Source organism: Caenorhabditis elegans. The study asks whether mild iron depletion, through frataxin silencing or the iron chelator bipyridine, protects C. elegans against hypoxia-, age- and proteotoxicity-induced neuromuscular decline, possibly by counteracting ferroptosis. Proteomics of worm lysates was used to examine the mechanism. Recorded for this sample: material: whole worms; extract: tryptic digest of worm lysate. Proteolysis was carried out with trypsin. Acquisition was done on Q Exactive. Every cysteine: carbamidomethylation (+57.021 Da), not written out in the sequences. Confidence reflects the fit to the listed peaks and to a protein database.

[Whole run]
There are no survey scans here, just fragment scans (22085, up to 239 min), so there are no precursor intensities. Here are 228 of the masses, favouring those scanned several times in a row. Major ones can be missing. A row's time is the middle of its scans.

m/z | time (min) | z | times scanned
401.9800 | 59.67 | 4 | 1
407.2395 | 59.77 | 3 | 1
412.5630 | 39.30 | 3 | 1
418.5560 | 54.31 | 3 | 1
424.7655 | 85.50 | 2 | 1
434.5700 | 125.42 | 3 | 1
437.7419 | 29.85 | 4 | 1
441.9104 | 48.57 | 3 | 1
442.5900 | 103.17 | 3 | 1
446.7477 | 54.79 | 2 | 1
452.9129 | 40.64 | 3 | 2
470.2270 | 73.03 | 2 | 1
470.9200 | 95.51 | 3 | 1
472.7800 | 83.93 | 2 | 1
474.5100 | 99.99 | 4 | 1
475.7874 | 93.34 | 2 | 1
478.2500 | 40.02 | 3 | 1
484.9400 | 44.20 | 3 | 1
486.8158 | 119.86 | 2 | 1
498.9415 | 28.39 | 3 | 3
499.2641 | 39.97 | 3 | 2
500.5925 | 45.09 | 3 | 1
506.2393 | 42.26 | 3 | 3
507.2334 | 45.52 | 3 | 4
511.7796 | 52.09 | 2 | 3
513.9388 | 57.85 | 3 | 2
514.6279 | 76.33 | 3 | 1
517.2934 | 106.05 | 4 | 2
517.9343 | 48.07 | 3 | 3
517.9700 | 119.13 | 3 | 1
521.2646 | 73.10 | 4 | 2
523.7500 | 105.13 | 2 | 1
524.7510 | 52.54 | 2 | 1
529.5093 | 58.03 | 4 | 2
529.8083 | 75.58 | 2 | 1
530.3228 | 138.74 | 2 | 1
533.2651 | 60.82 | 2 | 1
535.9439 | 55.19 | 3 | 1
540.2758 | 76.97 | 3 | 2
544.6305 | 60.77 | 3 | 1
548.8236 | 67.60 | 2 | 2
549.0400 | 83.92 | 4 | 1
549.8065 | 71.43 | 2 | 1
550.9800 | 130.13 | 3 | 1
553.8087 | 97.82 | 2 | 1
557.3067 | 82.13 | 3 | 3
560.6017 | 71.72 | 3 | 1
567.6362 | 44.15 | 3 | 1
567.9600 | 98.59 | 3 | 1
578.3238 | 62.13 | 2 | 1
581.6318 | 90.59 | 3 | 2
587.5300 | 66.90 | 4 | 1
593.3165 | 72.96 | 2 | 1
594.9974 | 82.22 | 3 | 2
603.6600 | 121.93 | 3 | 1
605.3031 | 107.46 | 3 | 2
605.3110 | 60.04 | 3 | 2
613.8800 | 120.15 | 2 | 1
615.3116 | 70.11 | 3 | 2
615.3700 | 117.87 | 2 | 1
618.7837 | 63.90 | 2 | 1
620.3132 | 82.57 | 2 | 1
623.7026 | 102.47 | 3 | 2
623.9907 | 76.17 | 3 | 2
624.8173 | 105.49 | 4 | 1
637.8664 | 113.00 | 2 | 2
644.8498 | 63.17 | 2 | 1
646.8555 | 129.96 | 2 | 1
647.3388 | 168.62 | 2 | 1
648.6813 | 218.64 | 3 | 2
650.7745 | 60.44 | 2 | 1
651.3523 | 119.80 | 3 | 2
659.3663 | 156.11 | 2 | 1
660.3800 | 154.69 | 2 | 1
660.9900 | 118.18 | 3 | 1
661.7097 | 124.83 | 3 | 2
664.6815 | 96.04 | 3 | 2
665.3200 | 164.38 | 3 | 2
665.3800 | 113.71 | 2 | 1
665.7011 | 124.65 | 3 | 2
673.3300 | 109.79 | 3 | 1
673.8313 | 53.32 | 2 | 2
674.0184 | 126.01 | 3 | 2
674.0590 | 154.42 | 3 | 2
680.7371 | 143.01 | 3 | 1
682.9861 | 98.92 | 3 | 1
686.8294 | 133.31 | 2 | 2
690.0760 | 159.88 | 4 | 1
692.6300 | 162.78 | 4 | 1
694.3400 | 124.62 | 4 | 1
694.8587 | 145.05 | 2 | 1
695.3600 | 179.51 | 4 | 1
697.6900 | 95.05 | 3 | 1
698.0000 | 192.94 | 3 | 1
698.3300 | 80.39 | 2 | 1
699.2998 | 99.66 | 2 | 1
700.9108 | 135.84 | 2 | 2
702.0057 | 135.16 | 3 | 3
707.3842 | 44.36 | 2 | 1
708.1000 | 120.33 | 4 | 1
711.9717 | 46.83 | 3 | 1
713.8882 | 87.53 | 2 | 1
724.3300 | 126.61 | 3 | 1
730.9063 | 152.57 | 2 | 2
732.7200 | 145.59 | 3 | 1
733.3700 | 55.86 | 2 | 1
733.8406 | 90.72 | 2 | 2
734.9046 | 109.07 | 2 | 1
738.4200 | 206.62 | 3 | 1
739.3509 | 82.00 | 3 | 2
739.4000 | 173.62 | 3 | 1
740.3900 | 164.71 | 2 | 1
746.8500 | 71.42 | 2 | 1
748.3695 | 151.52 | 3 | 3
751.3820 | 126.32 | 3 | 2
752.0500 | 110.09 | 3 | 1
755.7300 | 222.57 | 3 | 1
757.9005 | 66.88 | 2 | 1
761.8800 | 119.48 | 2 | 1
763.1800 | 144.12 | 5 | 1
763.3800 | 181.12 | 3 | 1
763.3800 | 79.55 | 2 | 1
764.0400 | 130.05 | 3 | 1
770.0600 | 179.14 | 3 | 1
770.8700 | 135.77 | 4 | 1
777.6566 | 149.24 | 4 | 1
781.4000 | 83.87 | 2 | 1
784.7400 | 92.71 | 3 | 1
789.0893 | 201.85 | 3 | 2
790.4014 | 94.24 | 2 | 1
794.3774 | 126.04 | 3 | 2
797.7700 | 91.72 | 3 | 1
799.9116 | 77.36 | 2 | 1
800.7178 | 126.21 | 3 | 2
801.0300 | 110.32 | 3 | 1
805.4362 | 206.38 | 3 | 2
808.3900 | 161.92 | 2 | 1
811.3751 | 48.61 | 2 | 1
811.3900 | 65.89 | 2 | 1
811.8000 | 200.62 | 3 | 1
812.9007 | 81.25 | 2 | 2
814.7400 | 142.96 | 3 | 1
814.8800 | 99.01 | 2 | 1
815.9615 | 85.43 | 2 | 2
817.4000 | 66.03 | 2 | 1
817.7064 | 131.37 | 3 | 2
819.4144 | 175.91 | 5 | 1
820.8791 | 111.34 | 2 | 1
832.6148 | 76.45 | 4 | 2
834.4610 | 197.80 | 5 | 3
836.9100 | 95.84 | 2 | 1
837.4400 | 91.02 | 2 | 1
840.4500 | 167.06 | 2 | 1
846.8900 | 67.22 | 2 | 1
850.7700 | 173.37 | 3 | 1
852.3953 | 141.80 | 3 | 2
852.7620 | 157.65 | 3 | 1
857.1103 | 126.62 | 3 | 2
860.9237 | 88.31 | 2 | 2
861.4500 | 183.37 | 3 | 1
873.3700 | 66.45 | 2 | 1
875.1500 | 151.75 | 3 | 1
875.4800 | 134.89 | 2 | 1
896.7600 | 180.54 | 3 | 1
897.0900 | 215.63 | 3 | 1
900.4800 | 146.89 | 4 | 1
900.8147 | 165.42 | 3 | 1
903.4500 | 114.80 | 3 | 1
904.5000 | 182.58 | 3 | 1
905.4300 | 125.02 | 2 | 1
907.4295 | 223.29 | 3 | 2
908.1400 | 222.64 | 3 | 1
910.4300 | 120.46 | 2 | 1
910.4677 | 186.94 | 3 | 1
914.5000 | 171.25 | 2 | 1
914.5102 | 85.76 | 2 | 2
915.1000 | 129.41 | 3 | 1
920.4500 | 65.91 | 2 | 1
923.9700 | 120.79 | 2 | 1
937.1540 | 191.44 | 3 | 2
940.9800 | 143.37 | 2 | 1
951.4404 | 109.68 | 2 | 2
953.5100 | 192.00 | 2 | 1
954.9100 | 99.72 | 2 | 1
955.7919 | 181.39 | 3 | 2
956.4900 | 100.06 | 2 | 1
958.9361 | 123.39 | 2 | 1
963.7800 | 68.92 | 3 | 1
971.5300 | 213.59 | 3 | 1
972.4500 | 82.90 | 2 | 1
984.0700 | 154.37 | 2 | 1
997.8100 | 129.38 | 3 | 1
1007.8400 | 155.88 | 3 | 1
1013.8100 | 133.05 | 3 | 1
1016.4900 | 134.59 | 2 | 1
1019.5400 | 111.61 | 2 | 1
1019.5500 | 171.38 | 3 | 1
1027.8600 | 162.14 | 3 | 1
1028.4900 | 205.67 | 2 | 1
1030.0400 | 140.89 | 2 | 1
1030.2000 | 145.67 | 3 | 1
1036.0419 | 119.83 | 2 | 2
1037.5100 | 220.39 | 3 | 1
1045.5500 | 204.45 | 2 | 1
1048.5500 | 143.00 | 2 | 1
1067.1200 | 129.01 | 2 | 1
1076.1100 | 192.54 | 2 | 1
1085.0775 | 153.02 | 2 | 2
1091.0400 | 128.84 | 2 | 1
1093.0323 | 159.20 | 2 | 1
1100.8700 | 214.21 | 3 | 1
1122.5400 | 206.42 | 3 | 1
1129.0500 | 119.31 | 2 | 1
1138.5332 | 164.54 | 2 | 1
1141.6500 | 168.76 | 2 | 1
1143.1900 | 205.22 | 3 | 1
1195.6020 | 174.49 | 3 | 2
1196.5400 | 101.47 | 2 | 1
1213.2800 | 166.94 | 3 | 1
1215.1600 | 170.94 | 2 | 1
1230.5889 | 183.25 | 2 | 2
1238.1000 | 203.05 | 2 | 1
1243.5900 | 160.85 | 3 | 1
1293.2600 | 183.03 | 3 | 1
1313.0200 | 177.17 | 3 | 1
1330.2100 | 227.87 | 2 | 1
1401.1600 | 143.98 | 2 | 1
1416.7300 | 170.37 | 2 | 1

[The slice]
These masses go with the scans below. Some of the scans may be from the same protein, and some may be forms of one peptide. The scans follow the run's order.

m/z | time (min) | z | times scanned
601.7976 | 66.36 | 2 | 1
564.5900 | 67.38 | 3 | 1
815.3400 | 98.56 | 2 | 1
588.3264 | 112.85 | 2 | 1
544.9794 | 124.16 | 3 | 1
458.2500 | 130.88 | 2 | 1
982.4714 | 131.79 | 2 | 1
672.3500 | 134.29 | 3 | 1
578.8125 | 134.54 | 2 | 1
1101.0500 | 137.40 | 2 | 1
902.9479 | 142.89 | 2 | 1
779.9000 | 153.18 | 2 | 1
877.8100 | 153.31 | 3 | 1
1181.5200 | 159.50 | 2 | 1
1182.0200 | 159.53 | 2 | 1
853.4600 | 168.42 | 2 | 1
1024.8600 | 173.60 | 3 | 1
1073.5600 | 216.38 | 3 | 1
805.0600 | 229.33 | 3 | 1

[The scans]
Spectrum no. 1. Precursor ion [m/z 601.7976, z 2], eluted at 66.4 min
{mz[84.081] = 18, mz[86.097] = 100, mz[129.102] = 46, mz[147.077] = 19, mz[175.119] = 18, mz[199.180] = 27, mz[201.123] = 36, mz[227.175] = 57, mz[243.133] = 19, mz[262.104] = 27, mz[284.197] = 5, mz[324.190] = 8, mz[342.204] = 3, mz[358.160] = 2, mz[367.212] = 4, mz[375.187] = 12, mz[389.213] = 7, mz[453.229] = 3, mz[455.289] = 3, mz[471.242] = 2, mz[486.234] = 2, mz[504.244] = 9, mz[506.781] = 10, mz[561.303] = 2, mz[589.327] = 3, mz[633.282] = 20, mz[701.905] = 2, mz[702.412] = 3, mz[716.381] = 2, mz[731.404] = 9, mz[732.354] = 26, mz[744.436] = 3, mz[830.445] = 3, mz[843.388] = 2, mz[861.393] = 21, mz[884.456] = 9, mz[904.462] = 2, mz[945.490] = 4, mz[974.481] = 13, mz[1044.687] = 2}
Interpretation: EVIEVEDVDR, high, 99%
From: RuvB-like 1 (ruvb-1, O17607)
Fragment ions:
175.119 y1
389.213 y3
504.244 y4
633.282 y5
732.354 y6
861.393 y7
974.481 y8
342.204 b3
471.242 b4
486.234 y4-H2O
358.160 y6-NH3++
843.388 y7-H2O
324.190 b3-H2O
453.229 b4-H2O
201.123 a2
243.133 IE internal
86.097 immonium L/I

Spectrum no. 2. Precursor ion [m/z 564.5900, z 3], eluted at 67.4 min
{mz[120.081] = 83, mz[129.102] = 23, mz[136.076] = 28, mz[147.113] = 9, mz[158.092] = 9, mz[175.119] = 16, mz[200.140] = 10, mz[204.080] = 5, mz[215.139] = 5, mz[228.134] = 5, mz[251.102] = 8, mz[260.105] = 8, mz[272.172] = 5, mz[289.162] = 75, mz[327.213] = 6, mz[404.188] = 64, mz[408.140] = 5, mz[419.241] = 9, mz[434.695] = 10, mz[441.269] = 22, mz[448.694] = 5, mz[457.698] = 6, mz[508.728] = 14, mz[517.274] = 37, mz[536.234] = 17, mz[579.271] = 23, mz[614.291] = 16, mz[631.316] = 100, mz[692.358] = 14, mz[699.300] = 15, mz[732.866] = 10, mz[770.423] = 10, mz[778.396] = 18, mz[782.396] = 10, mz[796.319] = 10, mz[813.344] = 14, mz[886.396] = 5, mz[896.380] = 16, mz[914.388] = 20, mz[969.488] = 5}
Interpretation: KYEDYNTFNIDGGR, fairly high, 90%
From: Sphingosine-1-phosphate lyase (spl-1, Q9Y194)
Fragment ions:
175.119 y1
289.162 y3
404.188 y4
517.274 y5
631.316 y6
536.234 b4
699.300 b5
813.344 b6
914.388 b7
457.698 b7++
158.092 y1-NH3
614.291 y6-NH3
260.105 b4-NH3++
796.319 b6-NH3
896.380 b7-H2O
448.694 b7-H2O++
886.396 a7
200.140 NI-CO internal
228.134 NI internal
408.140 YED internal
120.081 immonium F
136.076 immonium Y

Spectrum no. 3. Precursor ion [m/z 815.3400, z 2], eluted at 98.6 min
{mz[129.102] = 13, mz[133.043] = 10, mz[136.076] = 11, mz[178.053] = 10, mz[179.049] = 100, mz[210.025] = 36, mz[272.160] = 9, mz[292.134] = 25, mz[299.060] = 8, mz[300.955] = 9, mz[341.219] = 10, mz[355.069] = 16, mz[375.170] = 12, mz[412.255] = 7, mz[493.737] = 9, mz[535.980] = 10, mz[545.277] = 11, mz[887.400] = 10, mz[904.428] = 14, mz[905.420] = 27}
Interpretation: VATCITGDCVCTLC, fairly high, 90%
From: Transcellular chaperone signaling (X)cross tissue (txt-14, Q9XXR2)
Fragment ions:
179.049 y1
292.134 y2
272.160 b3
545.277 b5
375.170 y3-H2O
133.043 immonium C(cam)

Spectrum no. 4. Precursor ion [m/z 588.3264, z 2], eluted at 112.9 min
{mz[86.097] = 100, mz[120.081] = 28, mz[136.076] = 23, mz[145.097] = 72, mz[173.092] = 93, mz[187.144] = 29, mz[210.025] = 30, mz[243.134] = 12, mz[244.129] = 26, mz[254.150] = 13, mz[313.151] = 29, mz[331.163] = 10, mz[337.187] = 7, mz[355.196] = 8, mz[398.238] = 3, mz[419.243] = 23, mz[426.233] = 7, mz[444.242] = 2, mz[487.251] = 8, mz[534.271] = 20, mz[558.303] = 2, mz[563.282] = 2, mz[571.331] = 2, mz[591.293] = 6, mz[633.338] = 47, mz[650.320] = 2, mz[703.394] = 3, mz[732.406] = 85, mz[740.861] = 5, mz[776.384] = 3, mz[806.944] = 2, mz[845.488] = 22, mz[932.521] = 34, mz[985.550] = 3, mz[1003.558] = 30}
Interpretation: TAASIVVDMIR, high, 99%
From: RuvB-like 1 (ruvb-1, O17607)
Fragment ions:
419.243 y3
534.271 y4
633.338 y5
732.406 y6
845.488 y7
932.521 y8
1003.558 y9
173.092 b2
244.129 b3
331.163 b4
444.242 b5
985.550 y9-H2O
313.151 b4-H2O
426.233 b5-H2O
145.097 a2
86.097 immonium L/I

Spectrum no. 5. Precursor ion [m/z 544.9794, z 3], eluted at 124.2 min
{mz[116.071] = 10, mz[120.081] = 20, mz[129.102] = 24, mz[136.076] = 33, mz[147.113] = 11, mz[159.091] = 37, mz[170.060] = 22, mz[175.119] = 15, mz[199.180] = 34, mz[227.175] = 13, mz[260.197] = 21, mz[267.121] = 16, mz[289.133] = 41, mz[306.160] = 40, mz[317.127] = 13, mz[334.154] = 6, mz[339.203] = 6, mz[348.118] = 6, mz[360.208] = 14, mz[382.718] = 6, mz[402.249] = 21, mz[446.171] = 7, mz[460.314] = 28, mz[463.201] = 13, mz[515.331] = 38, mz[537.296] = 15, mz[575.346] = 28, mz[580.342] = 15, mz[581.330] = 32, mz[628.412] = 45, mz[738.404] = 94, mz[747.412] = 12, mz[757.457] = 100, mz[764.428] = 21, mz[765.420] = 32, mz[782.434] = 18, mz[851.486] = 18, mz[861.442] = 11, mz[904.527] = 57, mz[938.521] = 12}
Interpretation: QLKLDPSIYDSILK, high, 99%
From: RuvB-like 1 (ruvb-1, O17607)
Fragment ions:
147.113 y1
260.197 y2
460.314 y4
575.346 y5
738.404 y6
851.486 y7
938.521 y8
782.434 b7
129.102 y1-H2O
580.342 b5-H2O
581.330 b5-NH3
339.203 b6-H2O++
764.428 b7-H2O
765.420 b7-NH3
382.718 b7-H2O++
136.076 immonium Y

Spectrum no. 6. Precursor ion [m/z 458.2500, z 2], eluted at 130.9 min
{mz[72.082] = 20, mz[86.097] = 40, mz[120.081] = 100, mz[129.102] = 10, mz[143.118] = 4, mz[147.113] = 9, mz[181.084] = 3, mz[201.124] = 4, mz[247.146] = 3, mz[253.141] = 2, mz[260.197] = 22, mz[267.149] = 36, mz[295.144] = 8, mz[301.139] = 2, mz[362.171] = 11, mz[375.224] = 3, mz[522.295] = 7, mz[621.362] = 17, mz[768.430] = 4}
Interpretation: FFVFDLK, high, 99%
From: Fucose-specific lectin (CELE_F52E4.5, Q20675)
Fragment ions:
147.113 y1
260.197 y2
375.224 y3
522.295 y4
621.362 y5
768.430 y6
295.144 b2
129.102 y1-H2O
267.149 a2
247.146 FV internal
362.171 VFD internal
72.082 immonium V
86.097 immonium L/I
120.081 immonium F

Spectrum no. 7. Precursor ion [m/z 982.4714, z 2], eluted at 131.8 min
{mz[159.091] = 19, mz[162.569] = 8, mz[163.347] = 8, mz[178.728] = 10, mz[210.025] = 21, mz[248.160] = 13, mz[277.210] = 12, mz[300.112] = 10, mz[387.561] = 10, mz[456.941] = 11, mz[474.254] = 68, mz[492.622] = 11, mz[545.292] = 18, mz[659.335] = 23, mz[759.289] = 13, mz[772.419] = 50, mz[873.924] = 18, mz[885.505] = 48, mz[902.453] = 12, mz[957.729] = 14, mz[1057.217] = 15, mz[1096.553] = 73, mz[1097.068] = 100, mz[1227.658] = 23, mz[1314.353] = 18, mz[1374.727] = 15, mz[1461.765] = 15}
Interpretation: WDSNSFNEVLLNAPETK, high, 99%
From: Fucose-specific lectin (CELE_F52E4.5, Q20675)
Fragment ions:
248.160 y2
474.254 y4
545.292 y5
659.335 y6
772.419 y7
885.505 y8
1227.658 y11
1374.727 y12
1461.765 y13
159.091 immonium W

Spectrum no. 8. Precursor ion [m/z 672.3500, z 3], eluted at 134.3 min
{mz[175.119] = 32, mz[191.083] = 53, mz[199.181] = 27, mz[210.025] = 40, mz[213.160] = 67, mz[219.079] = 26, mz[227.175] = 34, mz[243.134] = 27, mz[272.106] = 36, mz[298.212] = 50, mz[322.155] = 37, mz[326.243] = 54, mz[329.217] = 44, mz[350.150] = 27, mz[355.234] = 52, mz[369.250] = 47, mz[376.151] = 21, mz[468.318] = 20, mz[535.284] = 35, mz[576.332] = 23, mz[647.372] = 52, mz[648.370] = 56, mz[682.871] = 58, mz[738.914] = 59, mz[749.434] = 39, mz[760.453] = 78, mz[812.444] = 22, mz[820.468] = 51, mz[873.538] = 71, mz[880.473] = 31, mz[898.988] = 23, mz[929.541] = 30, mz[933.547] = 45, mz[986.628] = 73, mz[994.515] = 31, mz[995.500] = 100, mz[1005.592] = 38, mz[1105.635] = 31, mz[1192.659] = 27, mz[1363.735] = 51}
Interpretation: not identified

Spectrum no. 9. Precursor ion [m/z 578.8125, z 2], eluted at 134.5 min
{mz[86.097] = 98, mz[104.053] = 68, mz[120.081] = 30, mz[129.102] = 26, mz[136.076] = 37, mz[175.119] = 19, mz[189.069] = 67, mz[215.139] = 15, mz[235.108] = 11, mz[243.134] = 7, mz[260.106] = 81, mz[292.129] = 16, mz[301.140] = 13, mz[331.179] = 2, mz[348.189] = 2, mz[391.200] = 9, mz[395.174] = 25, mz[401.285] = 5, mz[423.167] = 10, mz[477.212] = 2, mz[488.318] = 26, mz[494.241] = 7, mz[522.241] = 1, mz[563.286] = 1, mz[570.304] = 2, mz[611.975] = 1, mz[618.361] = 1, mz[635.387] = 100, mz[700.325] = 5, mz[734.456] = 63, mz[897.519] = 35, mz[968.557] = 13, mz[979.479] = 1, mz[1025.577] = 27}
Interpretation: MGAYVFSLLR, high, 99%
From: Sphingosine-1-phosphate lyase (spl-1, Q9Y194)
Fragment ions:
175.119 y1
401.285 y3
488.318 y4
635.387 y5
734.456 y6
897.519 y7
968.557 y8
1025.577 y9
189.069 b2
260.106 b3
423.167 b4
522.241 b5
618.361 y5-NH3
395.174 a4
494.241 a5
570.304 precursor-NH3++
235.108 AY internal
292.129 GAY internal
348.189 FSL internal
391.200 GAYV internal
86.097 immonium L/I
104.053 immonium M
120.081 immonium F
136.076 immonium Y

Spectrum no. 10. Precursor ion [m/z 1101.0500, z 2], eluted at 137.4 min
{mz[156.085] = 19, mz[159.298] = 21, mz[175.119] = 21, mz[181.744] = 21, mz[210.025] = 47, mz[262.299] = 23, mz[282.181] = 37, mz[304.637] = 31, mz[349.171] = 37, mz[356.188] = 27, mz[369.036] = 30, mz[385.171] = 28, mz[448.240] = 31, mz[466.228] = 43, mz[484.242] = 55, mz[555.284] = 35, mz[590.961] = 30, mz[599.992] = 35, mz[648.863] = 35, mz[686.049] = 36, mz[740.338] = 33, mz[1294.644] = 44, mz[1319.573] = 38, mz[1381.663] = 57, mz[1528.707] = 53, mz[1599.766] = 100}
Interpretation: SDVSLVAFSGNGVNIYEVSDK with an M+1 precursor, fairly high, 90%
From: Sphingosine-1-phosphate lyase (spl-1, Q9Y194)
Fragment ions:
349.171 y3
448.240 y4
740.338 y6
1294.644 y12
1381.663 y13
1528.707 y14
1599.766 y15
484.242 b5-H2O

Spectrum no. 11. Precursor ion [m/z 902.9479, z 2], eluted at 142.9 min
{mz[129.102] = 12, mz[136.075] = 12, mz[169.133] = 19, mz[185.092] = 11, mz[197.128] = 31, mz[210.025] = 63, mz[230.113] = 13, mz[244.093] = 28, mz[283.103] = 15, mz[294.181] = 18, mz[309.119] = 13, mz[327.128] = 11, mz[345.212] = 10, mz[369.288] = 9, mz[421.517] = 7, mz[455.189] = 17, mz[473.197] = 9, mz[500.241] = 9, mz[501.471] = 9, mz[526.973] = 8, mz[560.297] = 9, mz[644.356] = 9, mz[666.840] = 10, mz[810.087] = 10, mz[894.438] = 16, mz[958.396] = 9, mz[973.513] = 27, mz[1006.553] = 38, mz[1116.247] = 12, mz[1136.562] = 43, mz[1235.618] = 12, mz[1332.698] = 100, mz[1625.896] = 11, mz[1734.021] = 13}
Interpretation: QTNEPVYASNFFLFK, fairly high, 90%
From: Small ribosomal subunit protein bS6m (mrps-6, O61791)
Fragment ions:
294.181 y2
973.513 y8
1136.562 y9
1332.698 y11
230.113 b2
473.197 b4
129.102 y1-H2O
327.128 b3-NH3
455.189 b4-H2O
894.438 precursor-NH3++
169.133 PV-CO internal
197.128 PV internal
244.093 NE internal
136.075 immonium Y

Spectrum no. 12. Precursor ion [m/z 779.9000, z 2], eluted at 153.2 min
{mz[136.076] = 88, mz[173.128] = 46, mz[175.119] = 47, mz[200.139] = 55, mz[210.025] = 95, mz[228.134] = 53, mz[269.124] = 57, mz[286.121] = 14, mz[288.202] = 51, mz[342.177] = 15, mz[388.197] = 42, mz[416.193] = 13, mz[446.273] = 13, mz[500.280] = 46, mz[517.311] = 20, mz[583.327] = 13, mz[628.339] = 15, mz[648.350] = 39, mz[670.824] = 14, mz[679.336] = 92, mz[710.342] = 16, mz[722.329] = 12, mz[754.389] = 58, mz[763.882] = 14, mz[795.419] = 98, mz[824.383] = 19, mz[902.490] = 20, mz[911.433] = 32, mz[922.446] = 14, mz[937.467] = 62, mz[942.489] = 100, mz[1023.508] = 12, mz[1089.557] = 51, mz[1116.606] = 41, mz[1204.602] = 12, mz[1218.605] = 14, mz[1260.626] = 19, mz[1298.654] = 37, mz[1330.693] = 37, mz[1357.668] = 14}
Interpretation: LFDFVLNYSDAVR, fairly high, 90%; else SLPGNFFFMQTLR with an M+1 precursor, very low, 5%
Different peptides fit this precursor.
From: Probable tRNA (uracil-O(2)-)-methyltransferase (C23G10.7, Q45EK7)
Fragment ions, assuming the first:
175.119 y1
710.342 y6
824.383 y7
937.467 y8
136.076 immonium Y

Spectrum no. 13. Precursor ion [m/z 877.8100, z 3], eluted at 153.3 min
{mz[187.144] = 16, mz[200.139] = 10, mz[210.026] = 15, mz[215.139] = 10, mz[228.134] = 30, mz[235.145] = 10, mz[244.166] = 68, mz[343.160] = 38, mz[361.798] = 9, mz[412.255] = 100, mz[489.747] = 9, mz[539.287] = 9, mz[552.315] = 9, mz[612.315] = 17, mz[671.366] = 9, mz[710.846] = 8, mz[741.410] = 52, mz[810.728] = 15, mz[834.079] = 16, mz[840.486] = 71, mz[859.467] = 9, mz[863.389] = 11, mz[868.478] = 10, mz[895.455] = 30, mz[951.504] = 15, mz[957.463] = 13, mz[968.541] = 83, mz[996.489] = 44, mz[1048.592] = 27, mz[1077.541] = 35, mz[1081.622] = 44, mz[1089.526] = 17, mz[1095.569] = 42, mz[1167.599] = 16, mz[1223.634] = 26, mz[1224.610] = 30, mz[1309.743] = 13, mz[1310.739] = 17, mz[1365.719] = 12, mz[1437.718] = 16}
Interpretation: SILTHDLDTVQVDLIQVDTLPAPK, high, 99%
From: Small ribosomal subunit protein bS6m (mrps-6, O61791)
Fragment ions:
244.166 y2
412.255 y4
741.410 y7
840.486 y8
968.541 y9
1081.622 y10
1309.743 y12
552.315 b5
895.455 b8
996.489 b9
1095.569 b10
1223.634 b11
612.315 b11++
1437.718 b13
951.504 y9-NH3
489.747 b9-H2O++
1077.541 b10-H2O
539.287 b10-H2O++
710.846 b13-NH3++
187.144 LT-CO internal
200.139 VQ-CO internal
215.139 LT internal
228.134 VQ internal
343.160 QVD internal
1310.739 y12 iso1

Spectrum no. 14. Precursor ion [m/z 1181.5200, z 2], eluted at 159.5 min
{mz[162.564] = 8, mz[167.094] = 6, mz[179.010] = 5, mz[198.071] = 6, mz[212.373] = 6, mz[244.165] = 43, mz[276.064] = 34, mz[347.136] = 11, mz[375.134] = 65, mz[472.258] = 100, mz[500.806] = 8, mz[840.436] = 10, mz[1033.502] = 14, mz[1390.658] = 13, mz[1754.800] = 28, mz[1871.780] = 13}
Interpretation: CDVYASEFDLEADEFVPMPK, fairly high, 90%
From: RuvB-like 1 (ruvb-1, O17607)
Fragment ions:
244.165 y2
472.258 y4
1033.502 y9
1390.658 y12
276.064 b2
375.134 b3
347.136 a3

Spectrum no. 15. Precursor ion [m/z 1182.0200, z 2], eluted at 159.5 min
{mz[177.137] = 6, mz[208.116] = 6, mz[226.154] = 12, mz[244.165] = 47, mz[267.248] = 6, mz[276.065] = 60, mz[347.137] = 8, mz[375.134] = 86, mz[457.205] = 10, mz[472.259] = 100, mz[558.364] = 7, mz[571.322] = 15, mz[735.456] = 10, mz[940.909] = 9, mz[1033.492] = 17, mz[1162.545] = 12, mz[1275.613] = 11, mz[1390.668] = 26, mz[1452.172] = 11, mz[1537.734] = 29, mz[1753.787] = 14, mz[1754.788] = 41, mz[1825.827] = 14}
Interpretation: CDVYASEFDLEADEFVPMPK with an M+1 precursor, high, 99%
From: RuvB-like 1 (ruvb-1, O17607)
Fragment ions:
244.165 y2
472.259 y4
571.322 y5
1033.492 y9
1162.545 y10
1275.613 y11
1390.668 y12
1537.734 y13
1753.787 y15
276.065 b2
375.134 b3
226.154 y2-H2O
347.137 a3
1754.788 y15 iso1

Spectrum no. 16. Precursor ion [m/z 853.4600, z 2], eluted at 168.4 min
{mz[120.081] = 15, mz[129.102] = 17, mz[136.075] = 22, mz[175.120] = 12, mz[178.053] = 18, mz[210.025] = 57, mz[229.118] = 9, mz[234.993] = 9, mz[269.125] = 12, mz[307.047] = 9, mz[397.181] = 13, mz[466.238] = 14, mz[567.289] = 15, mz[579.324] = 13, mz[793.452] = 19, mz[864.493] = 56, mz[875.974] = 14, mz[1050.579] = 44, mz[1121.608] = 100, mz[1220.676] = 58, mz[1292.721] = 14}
Interpretation: AGANTAVAWATLLSFGR, high, 99%
From: Sphingosine-1-phosphate lyase (spl-1, Q9Y194)
Fragment ions:
175.120 y1
466.238 y4
579.324 y5
793.452 y7
864.493 y8
1050.579 y9
1121.608 y10
1220.676 y11
397.181 b5-H2O
567.289 b7-H2O
120.081 immonium F

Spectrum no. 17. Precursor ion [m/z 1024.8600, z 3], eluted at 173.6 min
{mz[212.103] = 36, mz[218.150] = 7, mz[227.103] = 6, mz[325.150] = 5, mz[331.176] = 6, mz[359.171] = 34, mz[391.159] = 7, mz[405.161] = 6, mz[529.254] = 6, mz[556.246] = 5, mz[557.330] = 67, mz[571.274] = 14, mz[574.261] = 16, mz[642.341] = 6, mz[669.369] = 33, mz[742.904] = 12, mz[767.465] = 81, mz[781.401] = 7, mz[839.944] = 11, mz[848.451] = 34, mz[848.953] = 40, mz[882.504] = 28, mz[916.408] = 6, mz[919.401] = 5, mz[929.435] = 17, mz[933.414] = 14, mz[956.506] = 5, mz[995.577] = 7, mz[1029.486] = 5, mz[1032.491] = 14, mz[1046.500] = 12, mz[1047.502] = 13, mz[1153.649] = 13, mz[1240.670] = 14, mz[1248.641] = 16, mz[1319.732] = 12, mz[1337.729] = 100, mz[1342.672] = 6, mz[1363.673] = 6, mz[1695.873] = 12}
Interpretation: LIDSNVCM(ox)LVGSAPNFPSGTIDPIPEIAK with an M+1 precursor, medium, 80%; else LIDSNVCMLVGSAP(ox)NFPSGTIDPIPEIAK with an M+1 precursor, very low, 5%; else anything else, very low, 15%
These differ only in where the modification sits.
From: Sphingosine-1-phosphate lyase (spl-1, Q9Y194)
Fragment ions, assuming the first:
218.150 y2
557.330 y5
767.465 y7
995.577 y9
1153.649 y11
1240.670 y12
1337.729 y13
669.369 y13++
742.904 y14++
848.451 y16++
642.341 b6
1319.732 y13-H2O
839.944 y16-NH3++
212.103 PN internal
227.103 PE internal
359.171 PNF internal
571.274 PSGTID internal
848.953 y16++ iso1

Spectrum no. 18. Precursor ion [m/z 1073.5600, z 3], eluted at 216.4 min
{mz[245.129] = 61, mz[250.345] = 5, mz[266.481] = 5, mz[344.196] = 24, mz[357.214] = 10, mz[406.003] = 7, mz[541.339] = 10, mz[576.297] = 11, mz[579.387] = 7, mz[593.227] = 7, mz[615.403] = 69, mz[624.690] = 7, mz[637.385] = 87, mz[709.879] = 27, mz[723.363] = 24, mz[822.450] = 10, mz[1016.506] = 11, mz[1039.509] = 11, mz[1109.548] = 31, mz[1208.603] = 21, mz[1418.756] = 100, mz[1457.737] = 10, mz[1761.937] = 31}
Interpretation: TAIALAMSQELGDGVPFVPLVASEVFSNEVK, fairly high, 90%
From: RuvB-like 1 (ruvb-1, O17607)
Fragment ions:
576.297 y5
723.363 y6
822.450 y7
1109.548 y10
1208.603 y11
1418.756 y13
709.879 y13++
1761.937 y16
357.214 b4
541.339 b6
1016.506 b10
1457.737 b15
245.129 PF internal
344.196 VPF internal

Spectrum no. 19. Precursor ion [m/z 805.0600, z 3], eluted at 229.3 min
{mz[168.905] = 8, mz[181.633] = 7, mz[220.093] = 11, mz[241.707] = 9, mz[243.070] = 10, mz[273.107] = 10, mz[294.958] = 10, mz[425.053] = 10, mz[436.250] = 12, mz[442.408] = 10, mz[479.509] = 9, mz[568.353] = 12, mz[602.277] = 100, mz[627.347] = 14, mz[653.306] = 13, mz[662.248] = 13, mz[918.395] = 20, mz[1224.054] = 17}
Interpretation: SVVDEVIALYIDATYSAPPSTSN with an M+1 precursor, low, 60%; else anything else, low, 40%
From: Sphingosine-1-phosphate lyase (spl-1, Q9Y194), if the peptide is right
Fragment ions:
220.093 y2
602.277 y6

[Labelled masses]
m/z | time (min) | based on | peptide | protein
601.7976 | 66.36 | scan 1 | EVIEVEDVDR | ruvb-1
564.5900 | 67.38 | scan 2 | KYEDYNTFNIDGGR | spl-1
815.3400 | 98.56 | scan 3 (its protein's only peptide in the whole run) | VATCITGDCVCTLC | txt-14 (rests on one peptide)
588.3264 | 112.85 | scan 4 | TAASIVVDMIR | ruvb-1
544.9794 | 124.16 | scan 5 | QLKLDPSIYDSILK | ruvb-1
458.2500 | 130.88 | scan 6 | FFVFDLK | Fucose-specific lectin (Q20675)
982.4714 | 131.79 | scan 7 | WDSNSFNEVLLNAPETK | Fucose-specific lectin (Q20675)
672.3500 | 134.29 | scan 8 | unknown | -
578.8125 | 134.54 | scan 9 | MGAYVFSLLR | spl-1
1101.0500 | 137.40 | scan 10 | SDVSLVAFSGNGVNIYEVSDK with an M+1 precursor | spl-1
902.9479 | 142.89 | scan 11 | QTNEPVYASNFFLFK | mrps-6
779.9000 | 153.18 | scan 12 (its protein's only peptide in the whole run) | LFDFVLNYSDAVR | C23G10.7 (rests on one peptide)
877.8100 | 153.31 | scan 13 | SILTHDLDTVQVDLIQVDTLPAPK | mrps-6
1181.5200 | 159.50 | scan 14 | CDVYASEFDLEADEFVPMPK | ruvb-1
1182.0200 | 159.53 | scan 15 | CDVYASEFDLEADEFVPMPK with an M+1 precursor | ruvb-1
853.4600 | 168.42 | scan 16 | AGANTAVAWATLLSFGR | spl-1
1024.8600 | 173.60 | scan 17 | LIDSNVCM(ox)LVGSAPNFPSGTIDPIPEIAK with an M+1 precursor (site uncertain) | spl-1
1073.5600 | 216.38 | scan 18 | TAIALAMSQELGDGVPFVPLVASEVFSNEVK | ruvb-1
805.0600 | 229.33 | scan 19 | SVVDEVIALYIDATYSAPPSTSN with an M+1 precursor (uncertain) | spl-1, if the peptide is right

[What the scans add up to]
- Scans 1, 4, 5, 14, 15 and 18: 5 peptides of RuvB-like 1 (ruvb-1, O17607). These scans cover residues 66-76, 96-126, 187-200, 224-243 and 441-450 of its 476 residues.
- Scans 2, 9, 10, 16 and 17: 5 peptides of Sphingosine-1-phosphate lyase (spl-1, Q9Y194). These scans cover residues 63-72, 125-138, 270-298, 391-407 and 440-460 of its 552 residues. Scan 19 may belong here too.
- Scans 6 and 7: 2 peptides of Fucose-specific lectin (CELE_F52E4.5, Q20675). These scans cover residues 108-124 and 216-222 of its 329 residues.
- Scans 11 and 13: 2 peptides of Small ribosomal subunit protein bS6m (mrps-6, O61791). These scans cover residues 55-69 and 82-105 of its 162 residues.